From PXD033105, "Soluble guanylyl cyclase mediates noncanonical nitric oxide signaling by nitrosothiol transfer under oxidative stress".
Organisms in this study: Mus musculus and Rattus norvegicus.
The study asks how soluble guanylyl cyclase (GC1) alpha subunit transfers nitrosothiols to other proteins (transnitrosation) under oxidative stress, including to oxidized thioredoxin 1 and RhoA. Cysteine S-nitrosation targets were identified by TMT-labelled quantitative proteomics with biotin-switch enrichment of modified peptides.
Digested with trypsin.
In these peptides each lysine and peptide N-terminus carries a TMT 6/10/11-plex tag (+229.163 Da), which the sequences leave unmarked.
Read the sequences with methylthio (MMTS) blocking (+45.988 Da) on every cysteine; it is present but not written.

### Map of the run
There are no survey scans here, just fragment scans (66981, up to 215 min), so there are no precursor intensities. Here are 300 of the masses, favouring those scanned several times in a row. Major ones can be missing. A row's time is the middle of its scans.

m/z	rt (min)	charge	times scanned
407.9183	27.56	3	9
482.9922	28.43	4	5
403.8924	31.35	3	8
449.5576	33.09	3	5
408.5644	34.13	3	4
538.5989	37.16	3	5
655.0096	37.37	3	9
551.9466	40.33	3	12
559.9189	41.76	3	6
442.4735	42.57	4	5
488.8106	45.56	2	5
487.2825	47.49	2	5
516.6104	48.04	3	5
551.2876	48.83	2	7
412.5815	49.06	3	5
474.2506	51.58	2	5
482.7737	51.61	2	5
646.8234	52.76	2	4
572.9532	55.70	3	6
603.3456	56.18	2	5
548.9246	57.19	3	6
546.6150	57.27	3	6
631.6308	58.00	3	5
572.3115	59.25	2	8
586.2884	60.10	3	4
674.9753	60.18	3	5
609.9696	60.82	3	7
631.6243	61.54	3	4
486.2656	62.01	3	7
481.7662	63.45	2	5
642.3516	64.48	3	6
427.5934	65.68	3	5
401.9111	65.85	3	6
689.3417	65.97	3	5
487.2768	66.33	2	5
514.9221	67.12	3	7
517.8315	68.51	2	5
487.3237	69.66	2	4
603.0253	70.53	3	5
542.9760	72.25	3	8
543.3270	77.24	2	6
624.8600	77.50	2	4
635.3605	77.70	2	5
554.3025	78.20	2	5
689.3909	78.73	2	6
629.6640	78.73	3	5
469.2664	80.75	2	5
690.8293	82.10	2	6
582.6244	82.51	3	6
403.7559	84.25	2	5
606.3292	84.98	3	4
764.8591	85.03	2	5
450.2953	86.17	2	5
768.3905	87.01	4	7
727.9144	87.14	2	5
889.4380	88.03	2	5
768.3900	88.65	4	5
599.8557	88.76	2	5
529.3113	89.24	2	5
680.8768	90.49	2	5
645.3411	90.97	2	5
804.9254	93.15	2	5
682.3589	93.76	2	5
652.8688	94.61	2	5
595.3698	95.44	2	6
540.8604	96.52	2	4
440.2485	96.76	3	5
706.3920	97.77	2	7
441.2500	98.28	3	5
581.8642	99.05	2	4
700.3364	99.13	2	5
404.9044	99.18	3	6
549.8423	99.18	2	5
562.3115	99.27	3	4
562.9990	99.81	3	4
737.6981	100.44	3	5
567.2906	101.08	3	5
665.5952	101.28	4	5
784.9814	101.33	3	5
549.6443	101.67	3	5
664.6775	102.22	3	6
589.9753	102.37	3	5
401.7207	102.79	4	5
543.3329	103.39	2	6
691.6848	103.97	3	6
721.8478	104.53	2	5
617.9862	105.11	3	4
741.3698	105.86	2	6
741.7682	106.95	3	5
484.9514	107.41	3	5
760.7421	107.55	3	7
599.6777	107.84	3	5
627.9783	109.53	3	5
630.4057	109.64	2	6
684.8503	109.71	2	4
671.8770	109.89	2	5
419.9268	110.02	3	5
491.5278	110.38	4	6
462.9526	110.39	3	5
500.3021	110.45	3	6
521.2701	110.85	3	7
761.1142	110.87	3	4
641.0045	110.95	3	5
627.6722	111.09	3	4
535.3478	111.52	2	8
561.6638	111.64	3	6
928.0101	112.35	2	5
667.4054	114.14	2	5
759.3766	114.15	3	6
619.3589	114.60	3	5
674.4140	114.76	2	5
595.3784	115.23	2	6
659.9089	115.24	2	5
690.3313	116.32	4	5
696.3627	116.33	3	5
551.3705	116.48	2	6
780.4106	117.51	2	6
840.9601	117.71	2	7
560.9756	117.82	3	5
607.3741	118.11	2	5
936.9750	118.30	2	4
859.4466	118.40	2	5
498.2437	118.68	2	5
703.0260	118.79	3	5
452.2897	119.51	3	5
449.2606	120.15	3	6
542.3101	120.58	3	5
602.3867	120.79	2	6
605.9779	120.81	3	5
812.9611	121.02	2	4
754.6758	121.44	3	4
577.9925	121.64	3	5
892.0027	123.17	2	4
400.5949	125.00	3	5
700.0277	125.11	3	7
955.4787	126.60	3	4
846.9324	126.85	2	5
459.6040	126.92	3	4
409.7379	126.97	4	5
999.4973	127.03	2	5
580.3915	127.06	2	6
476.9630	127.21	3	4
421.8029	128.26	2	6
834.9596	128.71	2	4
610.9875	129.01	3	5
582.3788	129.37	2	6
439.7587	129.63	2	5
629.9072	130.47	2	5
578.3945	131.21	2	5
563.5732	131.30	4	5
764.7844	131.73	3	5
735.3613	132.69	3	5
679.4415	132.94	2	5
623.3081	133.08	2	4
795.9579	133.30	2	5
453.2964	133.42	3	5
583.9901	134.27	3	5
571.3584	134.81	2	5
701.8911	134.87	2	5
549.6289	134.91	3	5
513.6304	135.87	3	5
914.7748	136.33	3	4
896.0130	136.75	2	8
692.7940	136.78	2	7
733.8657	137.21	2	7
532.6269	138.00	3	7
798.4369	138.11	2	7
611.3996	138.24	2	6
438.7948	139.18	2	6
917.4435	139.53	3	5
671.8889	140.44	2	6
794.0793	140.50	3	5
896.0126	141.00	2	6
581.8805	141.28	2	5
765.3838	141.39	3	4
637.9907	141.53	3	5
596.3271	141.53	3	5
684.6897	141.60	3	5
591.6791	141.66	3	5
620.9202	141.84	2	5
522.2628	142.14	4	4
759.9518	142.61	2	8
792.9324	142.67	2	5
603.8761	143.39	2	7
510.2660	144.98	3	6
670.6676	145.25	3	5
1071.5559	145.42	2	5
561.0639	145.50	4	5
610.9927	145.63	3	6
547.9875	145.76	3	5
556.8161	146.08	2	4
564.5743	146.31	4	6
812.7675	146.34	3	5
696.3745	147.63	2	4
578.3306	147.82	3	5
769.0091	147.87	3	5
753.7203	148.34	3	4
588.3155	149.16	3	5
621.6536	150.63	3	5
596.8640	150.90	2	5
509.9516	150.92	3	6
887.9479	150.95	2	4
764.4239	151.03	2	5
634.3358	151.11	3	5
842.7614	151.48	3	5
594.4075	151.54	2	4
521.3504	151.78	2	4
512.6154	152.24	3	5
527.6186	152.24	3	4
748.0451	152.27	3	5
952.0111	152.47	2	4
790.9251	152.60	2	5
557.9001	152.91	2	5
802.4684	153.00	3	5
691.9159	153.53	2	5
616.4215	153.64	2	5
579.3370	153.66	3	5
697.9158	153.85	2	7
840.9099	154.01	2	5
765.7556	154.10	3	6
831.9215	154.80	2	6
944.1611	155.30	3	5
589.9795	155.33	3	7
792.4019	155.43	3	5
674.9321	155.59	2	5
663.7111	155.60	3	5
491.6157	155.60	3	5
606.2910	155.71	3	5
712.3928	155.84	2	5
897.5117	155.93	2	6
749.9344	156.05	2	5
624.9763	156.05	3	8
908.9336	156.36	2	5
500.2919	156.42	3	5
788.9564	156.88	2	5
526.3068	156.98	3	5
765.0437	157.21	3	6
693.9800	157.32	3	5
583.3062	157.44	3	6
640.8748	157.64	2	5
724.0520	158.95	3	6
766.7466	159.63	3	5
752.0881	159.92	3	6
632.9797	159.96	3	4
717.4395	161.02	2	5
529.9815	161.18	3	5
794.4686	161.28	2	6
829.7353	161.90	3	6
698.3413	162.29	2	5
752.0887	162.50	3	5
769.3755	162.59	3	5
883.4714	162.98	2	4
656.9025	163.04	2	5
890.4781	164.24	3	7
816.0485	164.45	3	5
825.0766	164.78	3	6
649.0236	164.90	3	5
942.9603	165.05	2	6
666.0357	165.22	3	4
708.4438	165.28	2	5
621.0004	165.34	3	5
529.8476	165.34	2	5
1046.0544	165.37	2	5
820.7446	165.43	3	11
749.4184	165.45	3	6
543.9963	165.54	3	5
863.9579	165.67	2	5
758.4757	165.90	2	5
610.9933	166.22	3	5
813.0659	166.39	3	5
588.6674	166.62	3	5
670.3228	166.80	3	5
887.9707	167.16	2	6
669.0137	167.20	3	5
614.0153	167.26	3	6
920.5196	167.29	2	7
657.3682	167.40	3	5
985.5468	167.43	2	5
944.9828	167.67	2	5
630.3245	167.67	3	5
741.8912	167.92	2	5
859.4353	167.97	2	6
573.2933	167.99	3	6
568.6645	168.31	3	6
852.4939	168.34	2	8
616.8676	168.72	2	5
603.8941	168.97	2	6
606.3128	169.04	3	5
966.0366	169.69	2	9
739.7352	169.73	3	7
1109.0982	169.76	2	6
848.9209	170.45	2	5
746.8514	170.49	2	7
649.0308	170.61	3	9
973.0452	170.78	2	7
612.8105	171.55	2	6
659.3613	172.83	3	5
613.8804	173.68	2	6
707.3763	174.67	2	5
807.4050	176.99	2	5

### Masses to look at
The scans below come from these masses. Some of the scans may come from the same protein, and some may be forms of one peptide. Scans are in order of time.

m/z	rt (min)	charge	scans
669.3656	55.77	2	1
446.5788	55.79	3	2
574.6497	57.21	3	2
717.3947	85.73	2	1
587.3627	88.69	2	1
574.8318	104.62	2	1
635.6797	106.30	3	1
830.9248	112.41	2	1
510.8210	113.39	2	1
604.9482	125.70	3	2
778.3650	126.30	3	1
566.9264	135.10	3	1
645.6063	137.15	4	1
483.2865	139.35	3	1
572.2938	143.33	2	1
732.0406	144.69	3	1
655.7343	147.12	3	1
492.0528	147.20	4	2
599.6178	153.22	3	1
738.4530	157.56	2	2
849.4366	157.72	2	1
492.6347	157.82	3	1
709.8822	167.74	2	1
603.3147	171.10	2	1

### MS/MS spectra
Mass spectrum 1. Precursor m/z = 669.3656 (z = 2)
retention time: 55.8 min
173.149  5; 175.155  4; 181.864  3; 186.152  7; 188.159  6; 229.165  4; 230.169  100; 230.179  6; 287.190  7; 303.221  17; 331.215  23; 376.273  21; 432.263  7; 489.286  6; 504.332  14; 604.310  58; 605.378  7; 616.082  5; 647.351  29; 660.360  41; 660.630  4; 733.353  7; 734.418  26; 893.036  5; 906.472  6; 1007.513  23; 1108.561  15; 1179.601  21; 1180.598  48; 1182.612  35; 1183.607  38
Marked peaks: y1 = 376.27, y3 = 504.33, y4 = 605.38, y5 = 734.42, y7 = 906.47, y8 = 1007.51, b1 = 331.22, b2 = 432.26, b3 = 489.29, b4 = 604.31, b5 = 733.35, a1 = 303.22, precursor-H2O(2+) = 660.36, whole tag = 230.17
Proposed sequence: TTGDETGAK
How sure: 0.99
Source protein: Small ribosomal subunit protein eS1 (Rps3a, P49242, Rattus norvegicus)

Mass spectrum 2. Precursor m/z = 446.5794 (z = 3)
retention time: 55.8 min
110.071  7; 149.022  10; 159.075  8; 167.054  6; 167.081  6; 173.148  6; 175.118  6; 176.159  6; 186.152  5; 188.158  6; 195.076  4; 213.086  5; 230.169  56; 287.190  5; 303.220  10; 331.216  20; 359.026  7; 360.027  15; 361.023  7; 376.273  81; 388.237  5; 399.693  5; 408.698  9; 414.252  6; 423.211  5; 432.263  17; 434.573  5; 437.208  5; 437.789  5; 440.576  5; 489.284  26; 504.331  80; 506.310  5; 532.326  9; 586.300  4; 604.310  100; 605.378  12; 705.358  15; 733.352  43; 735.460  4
The same neutral mass as scan 1, at another charge and at about the same time. Shared peaks include scan 1's b1, b2, b3, b4, b5, y1, y3 and y4.
Marked peaks: y1 = 376.27, y3 = 504.33, y4 = 605.38, b1 = 331.22, b2 = 432.26, b3 = 489.28, b4 = 604.31, b5 = 733.35, b2-H2O = 414.25, b4-H2O = 586.30, a1 = 303.22, a5 = 705.36, precursor-H2O(3+) = 440.58, internal TG = 159.08, whole tag = 230.17
Proposed sequence: TTGDETGAK
How sure: 0.99
Source protein: Small ribosomal subunit protein eS1 (Rps3a, P49242, Rattus norvegicus)

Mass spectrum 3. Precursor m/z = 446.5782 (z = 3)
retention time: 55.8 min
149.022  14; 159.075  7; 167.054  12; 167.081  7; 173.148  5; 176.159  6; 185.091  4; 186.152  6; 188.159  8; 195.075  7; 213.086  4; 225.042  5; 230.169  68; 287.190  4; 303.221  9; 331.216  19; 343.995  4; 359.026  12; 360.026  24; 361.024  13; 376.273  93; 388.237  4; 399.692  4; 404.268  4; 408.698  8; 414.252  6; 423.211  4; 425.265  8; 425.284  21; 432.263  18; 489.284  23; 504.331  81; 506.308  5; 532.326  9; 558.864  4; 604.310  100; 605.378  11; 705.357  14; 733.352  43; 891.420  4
The same precursor as scan 2 and at about the same time. The peaks in common include scan 2's b1, b2, b3, b4, b5, y1, y3 and y4.
Marked peaks: y1 = 376.27, y3 = 504.33, y4 = 605.38, b1 = 331.22, b2 = 432.26, b3 = 489.28, b4 = 604.31, b5 = 733.35, b7 = 891.42, b2-H2O = 414.25, a1 = 303.22, a2 = 404.27, a5 = 705.36, internal TG = 159.08, whole tag = 230.17
Proposed sequence: TTGDETGAK
How sure: 0.99
Source protein: Small ribosomal subunit protein eS1 (Rps3a, P49242, Rattus norvegicus)

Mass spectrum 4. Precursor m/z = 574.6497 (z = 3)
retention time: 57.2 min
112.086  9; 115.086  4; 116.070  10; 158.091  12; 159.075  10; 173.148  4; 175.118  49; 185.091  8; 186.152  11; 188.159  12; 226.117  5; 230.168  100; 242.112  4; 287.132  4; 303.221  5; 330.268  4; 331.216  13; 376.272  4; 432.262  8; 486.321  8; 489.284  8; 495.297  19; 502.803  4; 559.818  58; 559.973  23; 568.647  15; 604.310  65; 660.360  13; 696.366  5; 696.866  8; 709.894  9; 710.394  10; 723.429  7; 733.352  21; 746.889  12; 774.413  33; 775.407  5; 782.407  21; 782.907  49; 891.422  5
Against scan 1, this peptide measures about 384.21 Da heavier. Recurring here: scan 1's b1, b2, b3, b4 and b5.
Marked peaks: y1 = 175.12, y7(2+) = 495.30, y8(2+) = 559.82, y11(2+) = 696.37, b1 = 331.22, b2 = 432.26, b3 = 489.28, b4 = 604.31, b5 = 733.35, b7 = 891.42, b9(2+) = 660.36, b10(2+) = 709.89, b11(2+) = 774.41, y1-NH3 = 158.09, y2-NH3 = 287.13, a1 = 303.22, precursor-H2O(3+) = 568.65, internal TG = 159.08, internal GAK = 486.32, imm(R-NH3) = 112.09, whole tag = 230.17, y11(2+)+i = 696.87, b10(2+)+i = 710.39
Proposed sequence: TTGDETGAKVER
How sure: 0.99
Source protein: Small ribosomal subunit protein eS1 (Rps3a, P49242, Rattus norvegicus)

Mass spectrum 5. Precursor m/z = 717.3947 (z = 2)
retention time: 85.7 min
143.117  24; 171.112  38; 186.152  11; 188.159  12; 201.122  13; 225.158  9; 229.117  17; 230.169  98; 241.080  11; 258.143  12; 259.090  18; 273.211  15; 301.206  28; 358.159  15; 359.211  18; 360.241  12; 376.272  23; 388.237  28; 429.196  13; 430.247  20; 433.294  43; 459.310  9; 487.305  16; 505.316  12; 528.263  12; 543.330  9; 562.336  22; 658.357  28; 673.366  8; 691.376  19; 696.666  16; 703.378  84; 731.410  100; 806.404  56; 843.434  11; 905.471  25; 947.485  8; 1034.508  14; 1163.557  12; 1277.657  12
Marked peaks: y1 = 376.27, y2 = 505.32, y4 = 731.41, y6 = 947.49, b1 = 301.21, b2 = 388.24, b3 = 487.31, b5 = 703.38, a1 = 273.21, a2 = 360.24, a3 = 459.31, whole tag = 230.17
Proposed sequence: ASVTDPEEK
How sure: 0.99
Source protein: Sister chromatid cohesion protein PDS5 homolog B (Pds5b, Q6TRW4, Rattus norvegicus)

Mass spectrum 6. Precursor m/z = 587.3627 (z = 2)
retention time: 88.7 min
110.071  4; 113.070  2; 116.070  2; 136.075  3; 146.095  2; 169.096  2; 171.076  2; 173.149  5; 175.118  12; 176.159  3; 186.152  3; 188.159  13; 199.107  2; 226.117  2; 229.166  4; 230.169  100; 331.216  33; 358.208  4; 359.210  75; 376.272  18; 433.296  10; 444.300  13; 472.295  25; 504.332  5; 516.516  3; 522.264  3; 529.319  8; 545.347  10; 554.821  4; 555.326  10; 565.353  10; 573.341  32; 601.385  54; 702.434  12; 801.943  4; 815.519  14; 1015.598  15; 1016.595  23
Marked peaks: y1 = 376.27, y2 = 433.30, y3 = 504.33, y4 = 601.39, y5 = 702.43, y6 = 815.52, b1 = 359.21, b2 = 472.30, b3 = 573.34, b3-H2O = 555.33, a1 = 331.22, a2 = 444.30, a3 = 545.35, internal PA = 169.10, internal TP = 199.11, internal PAG = 226.12, whole tag = 230.17
Proposed sequence: ELTPAGK
How sure: 0.99
Source protein: AFG1-like ATPase (Afg1l, Q32PX9, Rattus norvegicus)

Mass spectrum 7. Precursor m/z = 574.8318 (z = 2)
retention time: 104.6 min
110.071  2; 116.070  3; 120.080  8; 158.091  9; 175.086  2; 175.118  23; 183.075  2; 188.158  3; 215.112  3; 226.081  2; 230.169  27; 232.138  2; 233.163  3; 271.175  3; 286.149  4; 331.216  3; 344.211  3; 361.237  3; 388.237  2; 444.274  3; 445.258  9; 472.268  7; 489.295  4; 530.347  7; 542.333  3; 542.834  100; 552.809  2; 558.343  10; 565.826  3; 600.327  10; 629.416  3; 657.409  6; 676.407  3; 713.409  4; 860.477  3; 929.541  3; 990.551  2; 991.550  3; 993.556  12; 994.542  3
Marked peaks: y1 = 175.12, y2 = 232.14, b1 = 331.22, b2 = 388.24, b3 = 445.26, b4 = 558.34, b5 = 657.41, y1-NH3 = 158.09, y2-NH3 = 215.11, a4 = 530.35, a5 = 629.42, precursor-CH4SO(2+) = 542.83, precursor-H2O(2+) = 565.83, whole tag = 230.17
Proposed sequence: TGGIVM(+15.99)LGR
How sure: 0.99
Source protein: Acetoacetyl-CoA synthetase (Aacs, Q9JMI1, Rattus norvegicus)

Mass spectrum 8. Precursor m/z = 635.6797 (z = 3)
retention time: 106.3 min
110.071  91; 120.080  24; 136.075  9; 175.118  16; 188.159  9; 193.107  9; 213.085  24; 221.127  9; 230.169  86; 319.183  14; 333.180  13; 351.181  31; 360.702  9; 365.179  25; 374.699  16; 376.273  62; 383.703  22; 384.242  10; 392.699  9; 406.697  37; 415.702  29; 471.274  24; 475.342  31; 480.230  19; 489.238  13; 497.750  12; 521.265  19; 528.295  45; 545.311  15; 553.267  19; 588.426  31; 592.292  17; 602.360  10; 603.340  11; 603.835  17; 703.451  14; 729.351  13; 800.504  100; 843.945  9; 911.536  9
Marked peaks: y1 = 376.27, y2 = 475.34, y3 = 588.43, y4 = 703.45, y5 = 800.50, b4 = 592.29, b5 = 729.35, b5(2+) = 365.18, b6(2+) = 415.70, b7(2+) = 489.24, b8(2+) = 553.27, y6-NH3 = 911.54, b2-CH4SO = 384.24, b3-CH4SO = 471.27, b4-CH4SO = 528.30, b6-H2O(2+) = 406.70, b7-H2O(2+) = 480.23, internal PD = 213.09, imm(H) = 110.07, imm(F) = 120.08, whole tag = 230.17
Proposed sequence: M(+15.99)ASGHTFQPDLVK
How sure: 0.99
Source protein: Acetoacetyl-CoA synthetase (Aacs, Q9JMI1, Rattus norvegicus)

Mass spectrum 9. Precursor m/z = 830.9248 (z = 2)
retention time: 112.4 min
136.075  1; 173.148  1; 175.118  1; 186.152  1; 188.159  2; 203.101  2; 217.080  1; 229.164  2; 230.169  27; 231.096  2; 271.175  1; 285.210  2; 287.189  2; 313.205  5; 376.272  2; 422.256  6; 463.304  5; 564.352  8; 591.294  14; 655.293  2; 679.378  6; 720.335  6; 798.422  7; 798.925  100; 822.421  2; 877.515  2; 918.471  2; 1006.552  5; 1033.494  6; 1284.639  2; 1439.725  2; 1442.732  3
Marked peaks: y1 = 376.27, y2 = 463.30, y3 = 564.35, y4 = 679.38, y6 = 877.52, y7 = 1006.55, y9 = 1284.64, b3 = 655.29, b3-CH4SO = 591.29, b4-CH4SO = 720.34, b6-CH4SO = 918.47, b7-CH4SO = 1033.49, precursor-CH4SO(2+) = 798.93, imm(Y) = 136.08, whole tag = 230.17
Proposed sequence: M(+15.99)YDEVVDTSK
How sure: 0.99
Source protein: Acetoacetyl-CoA synthetase (Aacs, Q9JMI1, Rattus norvegicus)

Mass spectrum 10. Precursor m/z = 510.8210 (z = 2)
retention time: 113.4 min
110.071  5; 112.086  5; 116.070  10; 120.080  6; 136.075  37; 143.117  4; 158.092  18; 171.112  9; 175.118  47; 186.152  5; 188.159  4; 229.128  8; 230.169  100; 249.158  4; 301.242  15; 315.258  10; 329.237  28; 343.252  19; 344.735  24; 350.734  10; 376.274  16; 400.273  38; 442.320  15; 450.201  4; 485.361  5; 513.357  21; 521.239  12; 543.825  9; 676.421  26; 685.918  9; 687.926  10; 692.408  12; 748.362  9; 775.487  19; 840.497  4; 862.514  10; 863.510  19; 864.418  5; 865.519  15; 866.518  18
Marked peaks: y1 = 175.12, y6 = 692.41, b1 = 329.24, b2 = 400.27, b3 = 513.36, b4 = 676.42, b5 = 775.49, y1-NH3 = 158.09, y2-NH3 = 229.13, a1 = 301.24, a3 = 485.36, internal VA-CO = 143.12, internal VA = 171.11, imm(R-NH3) = 112.09, imm(Y) = 136.08, whole tag = 230.17
Proposed sequence: VALYVAR
How sure: 0.98
Source protein: Acetoacetyl-CoA synthetase (Aacs, Q9JMI1, Rattus norvegicus)

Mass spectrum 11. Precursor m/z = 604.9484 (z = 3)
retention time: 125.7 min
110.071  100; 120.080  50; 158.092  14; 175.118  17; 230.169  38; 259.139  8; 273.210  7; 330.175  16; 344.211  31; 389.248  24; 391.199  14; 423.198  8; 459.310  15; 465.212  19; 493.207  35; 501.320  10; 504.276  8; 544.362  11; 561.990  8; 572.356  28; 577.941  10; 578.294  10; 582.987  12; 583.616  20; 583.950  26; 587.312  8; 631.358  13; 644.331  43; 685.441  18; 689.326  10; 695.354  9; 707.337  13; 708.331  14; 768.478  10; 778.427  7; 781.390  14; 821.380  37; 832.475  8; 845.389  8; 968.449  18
Marked peaks: y1 = 175.12, y3 = 389.25, y4 = 504.28, y6 = 708.33, y7 = 845.39, y7(2+) = 423.20, b1 = 344.21, b2 = 493.21, b4 = 707.34, b5 = 821.38, b6 = 968.45, y1-NH3 = 158.09, y2-NH3 = 259.14, y5-CH4SO = 587.31, y6-CH4SO = 644.33, y7-CH4SO = 781.39, y7-CH4SO(2+) = 391.20, b4-H2O = 689.33, a2 = 465.21, a3 = 578.29, precursor-CH4SO(3+) = 583.62, imm(H) = 110.07, imm(F) = 120.08, whole tag = 230.17, precursor-CH4SO(3+)+i = 583.95
Proposed sequence: NCLTNFHGM(+15.99)DLTR
How sure: 0.99
Source protein: Small ribosomal subunit protein eS1 (Rps3a, P49242, Rattus norvegicus)

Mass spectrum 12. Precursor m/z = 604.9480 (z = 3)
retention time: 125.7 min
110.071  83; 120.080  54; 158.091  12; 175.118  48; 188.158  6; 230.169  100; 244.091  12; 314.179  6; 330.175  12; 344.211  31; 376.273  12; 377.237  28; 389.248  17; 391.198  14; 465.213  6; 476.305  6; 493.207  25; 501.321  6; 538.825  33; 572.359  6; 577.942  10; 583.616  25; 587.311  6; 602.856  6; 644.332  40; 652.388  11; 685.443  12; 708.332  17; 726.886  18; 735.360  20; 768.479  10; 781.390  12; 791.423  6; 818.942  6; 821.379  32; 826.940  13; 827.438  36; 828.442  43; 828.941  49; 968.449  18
The same precursor as scan 11 and at about the same time. Shared peaks include that scan's b1, b2, b5, b6, y1, y3 and y6.
Marked peaks: y1 = 175.12, y3 = 389.25, y6 = 708.33, b1 = 344.21, b2 = 493.21, b5 = 821.38, b6 = 968.45, y1-NH3 = 158.09, y5-CH4SO = 587.31, y6-CH4SO = 644.33, y7-CH4SO = 781.39, a2 = 465.21, precursor-CH4SO(3+) = 583.62, imm(H) = 110.07, imm(F) = 120.08, whole tag = 230.17
Proposed sequence: NCLTNFHGM(+15.99)DLTR
How sure: 0.99
Source protein: Small ribosomal subunit protein eS1 (Rps3a, P49242, Rattus norvegicus)

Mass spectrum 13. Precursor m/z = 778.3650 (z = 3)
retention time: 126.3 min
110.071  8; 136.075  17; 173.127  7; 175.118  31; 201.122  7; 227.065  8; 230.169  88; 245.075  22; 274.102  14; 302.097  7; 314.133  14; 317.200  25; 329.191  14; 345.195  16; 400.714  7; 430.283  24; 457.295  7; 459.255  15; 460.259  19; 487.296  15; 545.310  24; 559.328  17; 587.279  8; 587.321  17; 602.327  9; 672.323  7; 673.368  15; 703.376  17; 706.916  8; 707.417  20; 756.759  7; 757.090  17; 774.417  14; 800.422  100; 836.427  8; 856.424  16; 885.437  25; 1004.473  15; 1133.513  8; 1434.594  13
Marked peaks: y1 = 175.12, y4 = 487.30, y7 = 800.42, y7(2+) = 400.71, b1 = 317.20, b2 = 430.28, b3 = 545.31, b4 = 602.33, b5 = 703.38, b6 = 774.42, b8 = 1004.47, b9 = 1133.51, b12 = 1434.59, internal DE-H2O = 227.07, internal DE = 245.08, internal DGT = 274.10, internal ADD = 302.10, internal PTD = 314.13, whole tag = 230.17
Proposed sequence: SIDGTADDEDEGVPTDQAIR
How sure: 0.99
Source protein: Sister chromatid cohesion protein PDS5 homolog B (Pds5b, Q6TRW4, Rattus norvegicus)

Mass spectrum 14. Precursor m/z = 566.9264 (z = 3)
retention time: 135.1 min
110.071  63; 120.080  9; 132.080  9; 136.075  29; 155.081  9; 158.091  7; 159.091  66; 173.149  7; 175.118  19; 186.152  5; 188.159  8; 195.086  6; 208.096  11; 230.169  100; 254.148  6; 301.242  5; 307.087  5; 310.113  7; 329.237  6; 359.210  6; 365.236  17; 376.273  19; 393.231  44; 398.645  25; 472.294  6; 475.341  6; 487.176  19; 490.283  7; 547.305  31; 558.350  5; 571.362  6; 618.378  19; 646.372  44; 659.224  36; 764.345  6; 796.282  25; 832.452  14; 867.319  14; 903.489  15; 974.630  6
Marked peaks: y1 = 175.12, y3 = 487.18, y5 = 659.22, y6 = 796.28, y6(2+) = 398.65, y7 = 867.32, b1 = 393.23, b2 = 490.28, b3 = 547.31, b4 = 646.37, b5 = 832.45, b6 = 903.49, y1-NH3 = 158.09, y2-NH3 = 307.09, a1 = 365.24, a4 = 618.38, internal PG = 155.08, internal HG = 195.09, internal PGV = 254.15, internal HGD = 310.11, imm(H) = 110.07, imm(Y) = 136.08, imm(W) = 159.09, whole tag = 230.17
Proposed sequence: YPGVWAHGDYCR
How sure: 0.99
Source protein: Acetoacetyl-CoA synthetase (Aacs, Q9JMI1, Rattus norvegicus)

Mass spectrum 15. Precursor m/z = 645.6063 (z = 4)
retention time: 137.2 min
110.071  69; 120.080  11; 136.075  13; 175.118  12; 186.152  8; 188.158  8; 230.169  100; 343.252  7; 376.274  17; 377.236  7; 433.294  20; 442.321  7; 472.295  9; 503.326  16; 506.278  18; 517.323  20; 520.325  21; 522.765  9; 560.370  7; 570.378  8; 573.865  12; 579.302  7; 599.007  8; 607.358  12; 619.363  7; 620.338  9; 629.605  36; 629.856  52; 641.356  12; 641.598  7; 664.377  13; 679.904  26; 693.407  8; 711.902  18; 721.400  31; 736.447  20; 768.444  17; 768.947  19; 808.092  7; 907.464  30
Marked peaks: y1 = 376.27, y2 = 433.29, y3 = 520.33, y4 = 607.36, y5 = 664.38, y6 = 721.40, y8 = 907.46, y9(2+) = 522.77, y10(2+) = 579.30, b1 = 377.24, b2 = 506.28, b3 = 619.36, b5(2+) = 517.32, b6(2+) = 573.87, b8(2+) = 711.90, b9(2+) = 768.44, b12(3+) = 620.34, precursor-CH4SO(4+) = 629.61, imm(H) = 110.07, imm(F) = 120.08, whole tag = 230.17, precursor-CH4SO(4+)+i = 629.86, b9(2+)+i = 768.95
Proposed sequence: FELGKLM(+15.99)ELHGEGGSSGK
How sure: 0.99
Source protein: Small ribosomal subunit protein eS1 (Rps3a, P49242, Rattus norvegicus)

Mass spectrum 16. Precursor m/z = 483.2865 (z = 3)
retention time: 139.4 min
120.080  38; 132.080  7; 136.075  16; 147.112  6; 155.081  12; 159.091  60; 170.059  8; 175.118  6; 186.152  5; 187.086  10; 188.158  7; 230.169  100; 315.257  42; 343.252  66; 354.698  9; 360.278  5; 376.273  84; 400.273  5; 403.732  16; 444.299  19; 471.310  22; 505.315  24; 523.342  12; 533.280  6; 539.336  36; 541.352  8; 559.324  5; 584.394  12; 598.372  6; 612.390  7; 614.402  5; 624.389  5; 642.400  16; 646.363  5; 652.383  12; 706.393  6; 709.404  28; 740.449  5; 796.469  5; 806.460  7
Marked peaks: y1 = 376.27, y2 = 505.32, y3 = 652.38, y4 = 709.40, y5 = 806.46, y5(2+) = 403.73, b1 = 343.25, b3 = 541.35, b4 = 642.40, b6 = 796.47, b3-H2O = 523.34, b4-H2O = 624.39, a1 = 315.26, a4 = 614.40, internal PG = 155.08, imm(F) = 120.08, whole tag = 230.17
Proposed sequence: IPTTPGFEK
How sure: 0.99
Source protein: protein-ribulosamine 3-kinase (Fn3krp, F7F739, Rattus norvegicus)

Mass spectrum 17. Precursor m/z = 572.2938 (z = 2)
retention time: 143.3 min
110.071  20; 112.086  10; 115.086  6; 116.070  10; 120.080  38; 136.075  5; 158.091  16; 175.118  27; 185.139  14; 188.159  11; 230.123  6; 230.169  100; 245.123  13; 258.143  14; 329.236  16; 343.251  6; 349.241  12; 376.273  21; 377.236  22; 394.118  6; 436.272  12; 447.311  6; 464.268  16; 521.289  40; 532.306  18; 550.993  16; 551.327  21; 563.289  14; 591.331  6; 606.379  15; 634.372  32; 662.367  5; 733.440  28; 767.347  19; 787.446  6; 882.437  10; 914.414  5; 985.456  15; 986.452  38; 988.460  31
Marked peaks: y1 = 175.12, y7 = 767.35, b1 = 377.24, b2 = 464.27, b3 = 521.29, b4 = 634.37, b5 = 733.44, b6 = 882.44, y1-NH3 = 158.09, y2-NH3 = 245.12, y3-NH3 = 394.12, a1 = 349.24, a2 = 436.27, a4 = 606.38, precursor-H2O(2+) = 563.29, internal SGI = 258.14, imm(R-NH3) = 112.09, imm(F) = 120.08, whole tag = 230.17
Proposed sequence: FSGIVCSR
How sure: 0.99
Source protein: Acetoacetyl-CoA synthetase (Aacs, Q9JMI1, Rattus norvegicus)

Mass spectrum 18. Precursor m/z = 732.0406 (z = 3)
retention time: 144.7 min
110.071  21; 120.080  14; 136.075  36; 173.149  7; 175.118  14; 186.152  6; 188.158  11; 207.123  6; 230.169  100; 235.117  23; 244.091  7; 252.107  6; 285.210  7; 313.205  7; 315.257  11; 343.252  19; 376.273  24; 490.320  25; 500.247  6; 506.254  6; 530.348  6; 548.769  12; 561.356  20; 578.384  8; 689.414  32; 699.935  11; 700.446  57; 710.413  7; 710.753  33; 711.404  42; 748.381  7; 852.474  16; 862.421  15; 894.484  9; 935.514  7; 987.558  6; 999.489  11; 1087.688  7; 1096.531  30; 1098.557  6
Marked peaks: y1 = 175.12, y4 = 506.25, y6 = 748.38, y7 = 862.42, y8 = 999.49, y8(2+) = 500.25, y9 = 1096.53, y9(2+) = 548.77, b1 = 343.25, b2 = 490.32, b3 = 561.36, b4 = 689.41, b5 = 852.47, b6-CH4SO = 935.51, a1 = 315.26, internal PH-CO = 207.12, internal PH = 235.12, internal HN = 252.11, imm(H) = 110.07, imm(F) = 120.08, imm(Y) = 136.08, whole tag = 230.17
Proposed sequence: IFAQYM(+15.99)VPHNLETTER
How sure: 0.99
Source protein: Sister chromatid cohesion protein PDS5 homolog B (Pds5b, Q6TRW4, Rattus norvegicus)

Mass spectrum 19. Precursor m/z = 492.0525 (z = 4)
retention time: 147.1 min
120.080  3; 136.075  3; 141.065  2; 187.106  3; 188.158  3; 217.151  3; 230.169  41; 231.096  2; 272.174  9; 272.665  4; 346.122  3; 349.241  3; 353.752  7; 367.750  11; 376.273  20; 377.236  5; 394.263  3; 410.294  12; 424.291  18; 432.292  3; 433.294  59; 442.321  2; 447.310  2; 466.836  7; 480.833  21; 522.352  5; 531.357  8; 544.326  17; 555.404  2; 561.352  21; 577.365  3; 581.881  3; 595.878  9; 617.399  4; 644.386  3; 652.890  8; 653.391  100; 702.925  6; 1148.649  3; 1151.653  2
Marked peaks: y1 = 376.27, y2 = 433.29, y2(2+) = 217.15, y3 = 561.35, b1 = 377.24, b2(2+) = 367.75, b3(2+) = 424.29, b4(2+) = 480.83, b5(2+) = 531.36, b6(2+) = 595.88, b7(2+) = 653.39, b8(2+) = 702.93, y3-NH3 = 544.33, y3-NH3(2+) = 272.67, b5-H2O(2+) = 522.35, b7-H2O(2+) = 644.39, a1 = 349.24, internal TE = 231.10, internal TED = 346.12, imm(F) = 120.08, whole tag = 230.17
Proposed sequence: FKLITEDVQGK
How sure: 0.99
Source protein: Small ribosomal subunit protein eS1 (Rps3a, P49242, Rattus norvegicus)

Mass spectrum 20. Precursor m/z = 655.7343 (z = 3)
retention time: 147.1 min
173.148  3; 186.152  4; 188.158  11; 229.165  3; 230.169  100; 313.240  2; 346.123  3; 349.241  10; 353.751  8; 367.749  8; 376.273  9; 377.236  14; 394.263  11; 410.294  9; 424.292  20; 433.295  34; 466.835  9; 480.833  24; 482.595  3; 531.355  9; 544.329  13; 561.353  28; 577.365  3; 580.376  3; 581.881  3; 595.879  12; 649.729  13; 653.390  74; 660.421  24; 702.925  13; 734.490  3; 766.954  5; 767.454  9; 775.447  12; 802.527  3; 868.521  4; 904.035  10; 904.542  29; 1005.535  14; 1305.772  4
Same neutral mass as scan 19, in a different charge state and at about the same time. The peaks in common include that scan's b4(2+), b5(2+), b6(2+), b7(2+), b8(2+), y1, y2 and y3.
Marked peaks: y1 = 376.27, y2 = 433.30, y3 = 561.35, y4 = 660.42, y5 = 775.45, y7 = 1005.54, b1 = 377.24, b2 = 734.49, b2(2+) = 367.75, b3(2+) = 424.29, b4(2+) = 480.83, b5(2+) = 531.36, b6(2+) = 595.88, b7 = 1305.77, b7(2+) = 653.39, b8(2+) = 702.93, b9(2+) = 766.95, y3-NH3 = 544.33, a1 = 349.24, precursor-H2O(3+) = 649.73, internal TED = 346.12, whole tag = 230.17
Proposed sequence: FKLITEDVQGK
How sure: 0.99
Source protein: Small ribosomal subunit protein eS1 (Rps3a, P49242, Rattus norvegicus)

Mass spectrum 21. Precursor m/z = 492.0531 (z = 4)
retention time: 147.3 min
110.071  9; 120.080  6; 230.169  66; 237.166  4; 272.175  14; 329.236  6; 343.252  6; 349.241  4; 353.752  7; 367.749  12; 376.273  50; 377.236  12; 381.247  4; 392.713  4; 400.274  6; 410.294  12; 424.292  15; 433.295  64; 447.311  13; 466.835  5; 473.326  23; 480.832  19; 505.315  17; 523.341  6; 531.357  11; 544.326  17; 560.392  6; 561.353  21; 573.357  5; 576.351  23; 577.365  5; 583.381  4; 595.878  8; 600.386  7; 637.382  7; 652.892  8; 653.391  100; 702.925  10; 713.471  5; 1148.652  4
Same neutral mass as scan 20, in a different charge state and at about the same time. Shared peaks include that scan's b4(2+), b5(2+), b6(2+), b7(2+), b8(2+), y1, y2 and y3.
Marked peaks: y1 = 376.27, y2 = 433.30, y3 = 561.35, b1 = 377.24, b2(2+) = 367.75, b3(2+) = 424.29, b4(2+) = 480.83, b5(2+) = 531.36, b6(2+) = 595.88, b7(2+) = 653.39, b8(2+) = 702.93, y3-NH3 = 544.33, a1 = 349.24, imm(F) = 120.08, whole tag = 230.17
Proposed sequence: FKLITEDVQGK
How sure: 0.99
Source protein: Small ribosomal subunit protein eS1 (Rps3a, P49242, Rattus norvegicus)

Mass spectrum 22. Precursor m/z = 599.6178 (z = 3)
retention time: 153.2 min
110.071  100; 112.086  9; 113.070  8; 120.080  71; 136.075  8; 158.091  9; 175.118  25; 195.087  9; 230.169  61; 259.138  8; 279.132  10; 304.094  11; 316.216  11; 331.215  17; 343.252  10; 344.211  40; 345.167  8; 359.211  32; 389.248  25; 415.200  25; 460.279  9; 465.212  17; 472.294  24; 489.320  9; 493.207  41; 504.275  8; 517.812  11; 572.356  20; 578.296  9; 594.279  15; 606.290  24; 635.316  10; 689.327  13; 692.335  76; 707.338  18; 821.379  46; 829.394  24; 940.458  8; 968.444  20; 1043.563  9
Against scan 12, this peptide measures about 15.99 Da lighter. Shared peaks include that scan's b1, b2, b5, b6, y1 and y3. Shifted by that mass: that scan's y6 to 692.34.
Marked peaks: y1 = 175.12, y3 = 389.25, y4 = 504.28, y5 = 635.32, y6 = 692.34, y7 = 829.39, y7(2+) = 415.20, b1 = 344.21, b2 = 493.21, b3 = 606.29, b4 = 707.34, b5 = 821.38, b6 = 968.44, y1-NH3 = 158.09, y2-NH3 = 259.14, b4-H2O = 689.33, a1 = 316.22, a2 = 465.21, a3 = 578.30, a6 = 940.46, internal HG = 195.09, internal GMD = 304.09, imm(H) = 110.07, imm(R-NH3) = 112.09, imm(F) = 120.08, whole tag = 230.17
Proposed sequence: NCLTNFHGMDLTR
How sure: 0.99
Source protein: Small ribosomal subunit protein eS1 (Rps3a, P49242, Rattus norvegicus)

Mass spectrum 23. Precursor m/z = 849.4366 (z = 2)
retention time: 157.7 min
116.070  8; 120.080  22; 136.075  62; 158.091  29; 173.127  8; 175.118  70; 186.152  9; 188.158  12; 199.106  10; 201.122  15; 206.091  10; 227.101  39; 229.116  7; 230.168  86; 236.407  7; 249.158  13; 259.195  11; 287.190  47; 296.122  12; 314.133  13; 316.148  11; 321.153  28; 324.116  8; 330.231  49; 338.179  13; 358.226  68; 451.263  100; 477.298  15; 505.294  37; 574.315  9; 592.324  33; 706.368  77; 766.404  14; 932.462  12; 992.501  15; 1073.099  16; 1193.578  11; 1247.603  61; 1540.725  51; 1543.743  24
Marked peaks: y1 = 175.12, y2 = 338.18, y3 = 451.26, y6 = 766.40, y8 = 992.50, y10 = 1193.58, b1 = 287.19, b2 = 358.23, b3 = 505.29, b4 = 592.32, b5 = 706.37, b7 = 932.46, b10 = 1247.60, y1-NH3 = 158.09, y2-NH3 = 321.15, b4-H2O = 574.32, a1 = 259.20, a2 = 330.23, a3 = 477.30, internal SL-CO = 173.13, internal PE-CO = 199.11, internal SL = 201.12, internal PE = 227.10, internal LD = 229.12, internal PES-H2O = 296.12, internal PES = 314.13, internal SLD = 316.15, imm(F) = 120.08, imm(Y) = 136.08, whole tag = 230.17
Proposed sequence: GAFSNPESLDLYR
How sure: 0.99
Source protein: Acetoacetyl-CoA synthetase (Aacs, Q9JMI1, Rattus norvegicus)

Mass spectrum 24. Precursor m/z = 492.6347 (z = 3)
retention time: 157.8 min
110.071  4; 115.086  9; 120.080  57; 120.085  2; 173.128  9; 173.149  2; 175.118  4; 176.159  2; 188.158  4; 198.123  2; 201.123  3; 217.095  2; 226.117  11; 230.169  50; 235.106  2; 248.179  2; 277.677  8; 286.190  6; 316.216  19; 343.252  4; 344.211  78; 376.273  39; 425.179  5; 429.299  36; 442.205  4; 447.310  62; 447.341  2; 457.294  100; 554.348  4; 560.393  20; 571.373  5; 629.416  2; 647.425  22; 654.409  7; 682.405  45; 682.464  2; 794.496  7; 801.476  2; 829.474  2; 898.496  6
Marked peaks: y1 = 376.27, y2 = 447.31, y3 = 560.39, y4 = 647.43, y5 = 794.50, b1 = 344.21, b2 = 457.29, b3 = 554.35, b4 = 682.41, b5 = 829.47, y4-H2O = 629.42, b6-H2O = 898.50, a1 = 316.22, a2 = 429.30, a4 = 654.41, a5 = 801.48, internal SL-CO = 173.13, internal PQ-CO = 198.12, internal SL = 201.12, internal FS-H2O = 217.10, internal PQ = 226.12, internal FS = 235.11, imm(F) = 120.08, whole tag = 230.17
Proposed sequence: NIPQFSLAK
How sure: 0.99
Source protein: AFG1-like ATPase (Afg1l, Q32PX9, Rattus norvegicus)

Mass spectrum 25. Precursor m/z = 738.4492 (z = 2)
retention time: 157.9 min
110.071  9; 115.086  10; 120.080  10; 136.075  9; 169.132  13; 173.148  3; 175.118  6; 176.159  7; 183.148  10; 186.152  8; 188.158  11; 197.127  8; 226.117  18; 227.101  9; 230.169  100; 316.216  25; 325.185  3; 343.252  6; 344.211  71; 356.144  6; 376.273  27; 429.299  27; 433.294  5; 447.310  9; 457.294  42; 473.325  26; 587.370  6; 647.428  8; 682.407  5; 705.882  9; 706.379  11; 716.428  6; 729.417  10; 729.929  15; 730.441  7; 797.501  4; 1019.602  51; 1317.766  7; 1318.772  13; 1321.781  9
The same neutral mass as scan 24, at another charge and at about the same time. The peaks in common include scan 24's b1, b2, b4, y1, y2 and y4.
Marked peaks: y1 = 376.27, y2 = 447.31, y4 = 647.43, y7 = 1019.60, b1 = 344.21, b2 = 457.29, b4 = 682.41, a1 = 316.22, a2 = 429.30, precursor-NH3(2+) = 729.93, internal PQ = 226.12, imm(F) = 120.08, whole tag = 230.17
Proposed sequence: NIPQFSLAK
How sure: 0.99
Source protein: AFG1-like ATPase (Afg1l, Q32PX9, Rattus norvegicus)

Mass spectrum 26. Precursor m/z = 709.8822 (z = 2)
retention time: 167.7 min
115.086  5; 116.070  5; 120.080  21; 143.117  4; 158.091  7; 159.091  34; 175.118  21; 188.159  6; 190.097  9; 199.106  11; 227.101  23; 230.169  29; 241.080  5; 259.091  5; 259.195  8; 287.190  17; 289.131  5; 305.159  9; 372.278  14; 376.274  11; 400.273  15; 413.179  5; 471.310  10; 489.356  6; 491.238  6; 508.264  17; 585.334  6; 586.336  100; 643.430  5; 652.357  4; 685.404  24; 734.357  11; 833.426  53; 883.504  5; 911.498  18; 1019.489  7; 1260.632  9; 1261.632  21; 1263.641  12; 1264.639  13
Marked peaks: y1 = 175.12, y3 = 508.26, y5 = 734.36, y6 = 833.43, y8 = 1019.49, b1 = 287.19, b2 = 400.27, b3 = 471.31, b4 = 586.34, b5 = 685.40, b7 = 911.50, y1-NH3 = 158.09, y2-NH3 = 305.16, y3-NH3 = 491.24, a1 = 259.20, a2 = 372.28, a7 = 883.50, internal PE-CO = 199.11, internal PE = 227.10, internal PEW = 413.18, imm(F) = 120.08, imm(W) = 159.09, whole tag = 230.17
Proposed sequence: GIADVPEWFR
How sure: 0.99
Source protein: Acetoacetyl-CoA synthetase (Aacs, Q9JMI1, Rattus norvegicus)

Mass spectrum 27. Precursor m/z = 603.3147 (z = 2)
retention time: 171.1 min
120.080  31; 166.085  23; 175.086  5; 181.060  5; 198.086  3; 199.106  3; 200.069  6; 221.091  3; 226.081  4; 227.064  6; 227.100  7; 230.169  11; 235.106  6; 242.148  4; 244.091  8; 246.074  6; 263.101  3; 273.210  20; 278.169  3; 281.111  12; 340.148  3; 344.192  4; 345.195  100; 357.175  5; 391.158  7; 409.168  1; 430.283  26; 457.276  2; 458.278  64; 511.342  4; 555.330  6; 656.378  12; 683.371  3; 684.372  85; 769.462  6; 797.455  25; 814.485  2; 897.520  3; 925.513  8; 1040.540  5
Marked peaks: y1 = 166.09, y2 = 281.11, y3 = 409.17, b1 = 345.20, b2 = 458.28, b3 = 555.33, b4 = 684.37, b5 = 797.46, b6 = 925.51, b7 = 1040.54, y2-H2O = 263.10, y3-H2O = 391.16, a2 = 430.28, a4 = 656.38, a5 = 769.46, a6 = 897.52, internal PE-CO = 199.11, internal PE = 227.10, internal LQ = 242.15, internal QD = 244.09, internal LQD = 357.18, imm(F) = 120.08, whole tag = 230.17
Proposed sequence: DIPELQDF
How sure: 0.99
Source protein: Acetoacetyl-CoA synthetase (Aacs, Q9JMI1, Rattus norvegicus)

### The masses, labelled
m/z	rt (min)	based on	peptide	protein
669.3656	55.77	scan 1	TTGDETGAK	Rps3a
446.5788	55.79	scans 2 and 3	TTGDETGAK	Rps3a
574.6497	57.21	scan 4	TTGDETGAKVER	Rps3a
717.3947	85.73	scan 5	ASVTDPEEK	Pds5b
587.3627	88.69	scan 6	ELTPAGK	Afg1l
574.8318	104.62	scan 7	TGGIVM(+15.99)LGR	Aacs
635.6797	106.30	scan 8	M(+15.99)ASGHTFQPDLVK	Aacs
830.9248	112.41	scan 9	M(+15.99)YDEVVDTSK	Aacs
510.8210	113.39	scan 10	VALYVAR	Aacs
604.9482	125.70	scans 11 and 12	NCLTNFHGM(+15.99)DLTR	Rps3a
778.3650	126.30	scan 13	SIDGTADDEDEGVPTDQAIR	Pds5b
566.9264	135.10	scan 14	YPGVWAHGDYCR	Aacs
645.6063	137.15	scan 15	FELGKLM(+15.99)ELHGEGGSSGK	Rps3a
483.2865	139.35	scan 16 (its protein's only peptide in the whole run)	IPTTPGFEK	Fn3krp (rests on one peptide)
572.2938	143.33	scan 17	FSGIVCSR	Aacs
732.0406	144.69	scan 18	IFAQYM(+15.99)VPHNLETTER	Pds5b
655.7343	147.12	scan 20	FKLITEDVQGK	Rps3a
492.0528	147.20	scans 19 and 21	FKLITEDVQGK	Rps3a
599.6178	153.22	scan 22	NCLTNFHGMDLTR	Rps3a
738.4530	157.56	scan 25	NIPQFSLAK	Afg1l
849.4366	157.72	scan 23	GAFSNPESLDLYR	Aacs
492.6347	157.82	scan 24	NIPQFSLAK	Afg1l
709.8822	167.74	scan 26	GIADVPEWFR	Aacs
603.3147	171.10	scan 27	DIPELQDF	Aacs

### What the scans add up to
- Scans 1, 2, 3, 4, 11, 12, 15, 19, 20, 21 and 22: 5 peptides of Small ribosomal subunit protein eS1 (Rps3a, P49242, Rattus norvegicus). These scans cover residues 84-107 and 223-252 of its 264 residues.
- Scans 5, 13 and 18: 3 peptides of Sister chromatid cohesion protein PDS5 homolog B (Pds5b, Q6TRW4, Rattus norvegicus). These scans cover residues 458-473, 628-647 and 1220-1228 of its 1447 residues.
- Scans 6, 24 and 25: 2 peptides of AFG1-like ATPase (Afg1l, Q32PX9, Rattus norvegicus). These scans cover residues 287-293 and 375-383 of its 480 residues.
- Scans 7, 8, 9, 10, 14, 17, 23, 26 and 27: 9 peptides of Acetoacetyl-CoA synthetase (Aacs, Q9JMI1, Rattus norvegicus). These scans cover residues 68-95, 114-120, 515-526, 531-539, 589-601 and 652-672 of its 672 residues.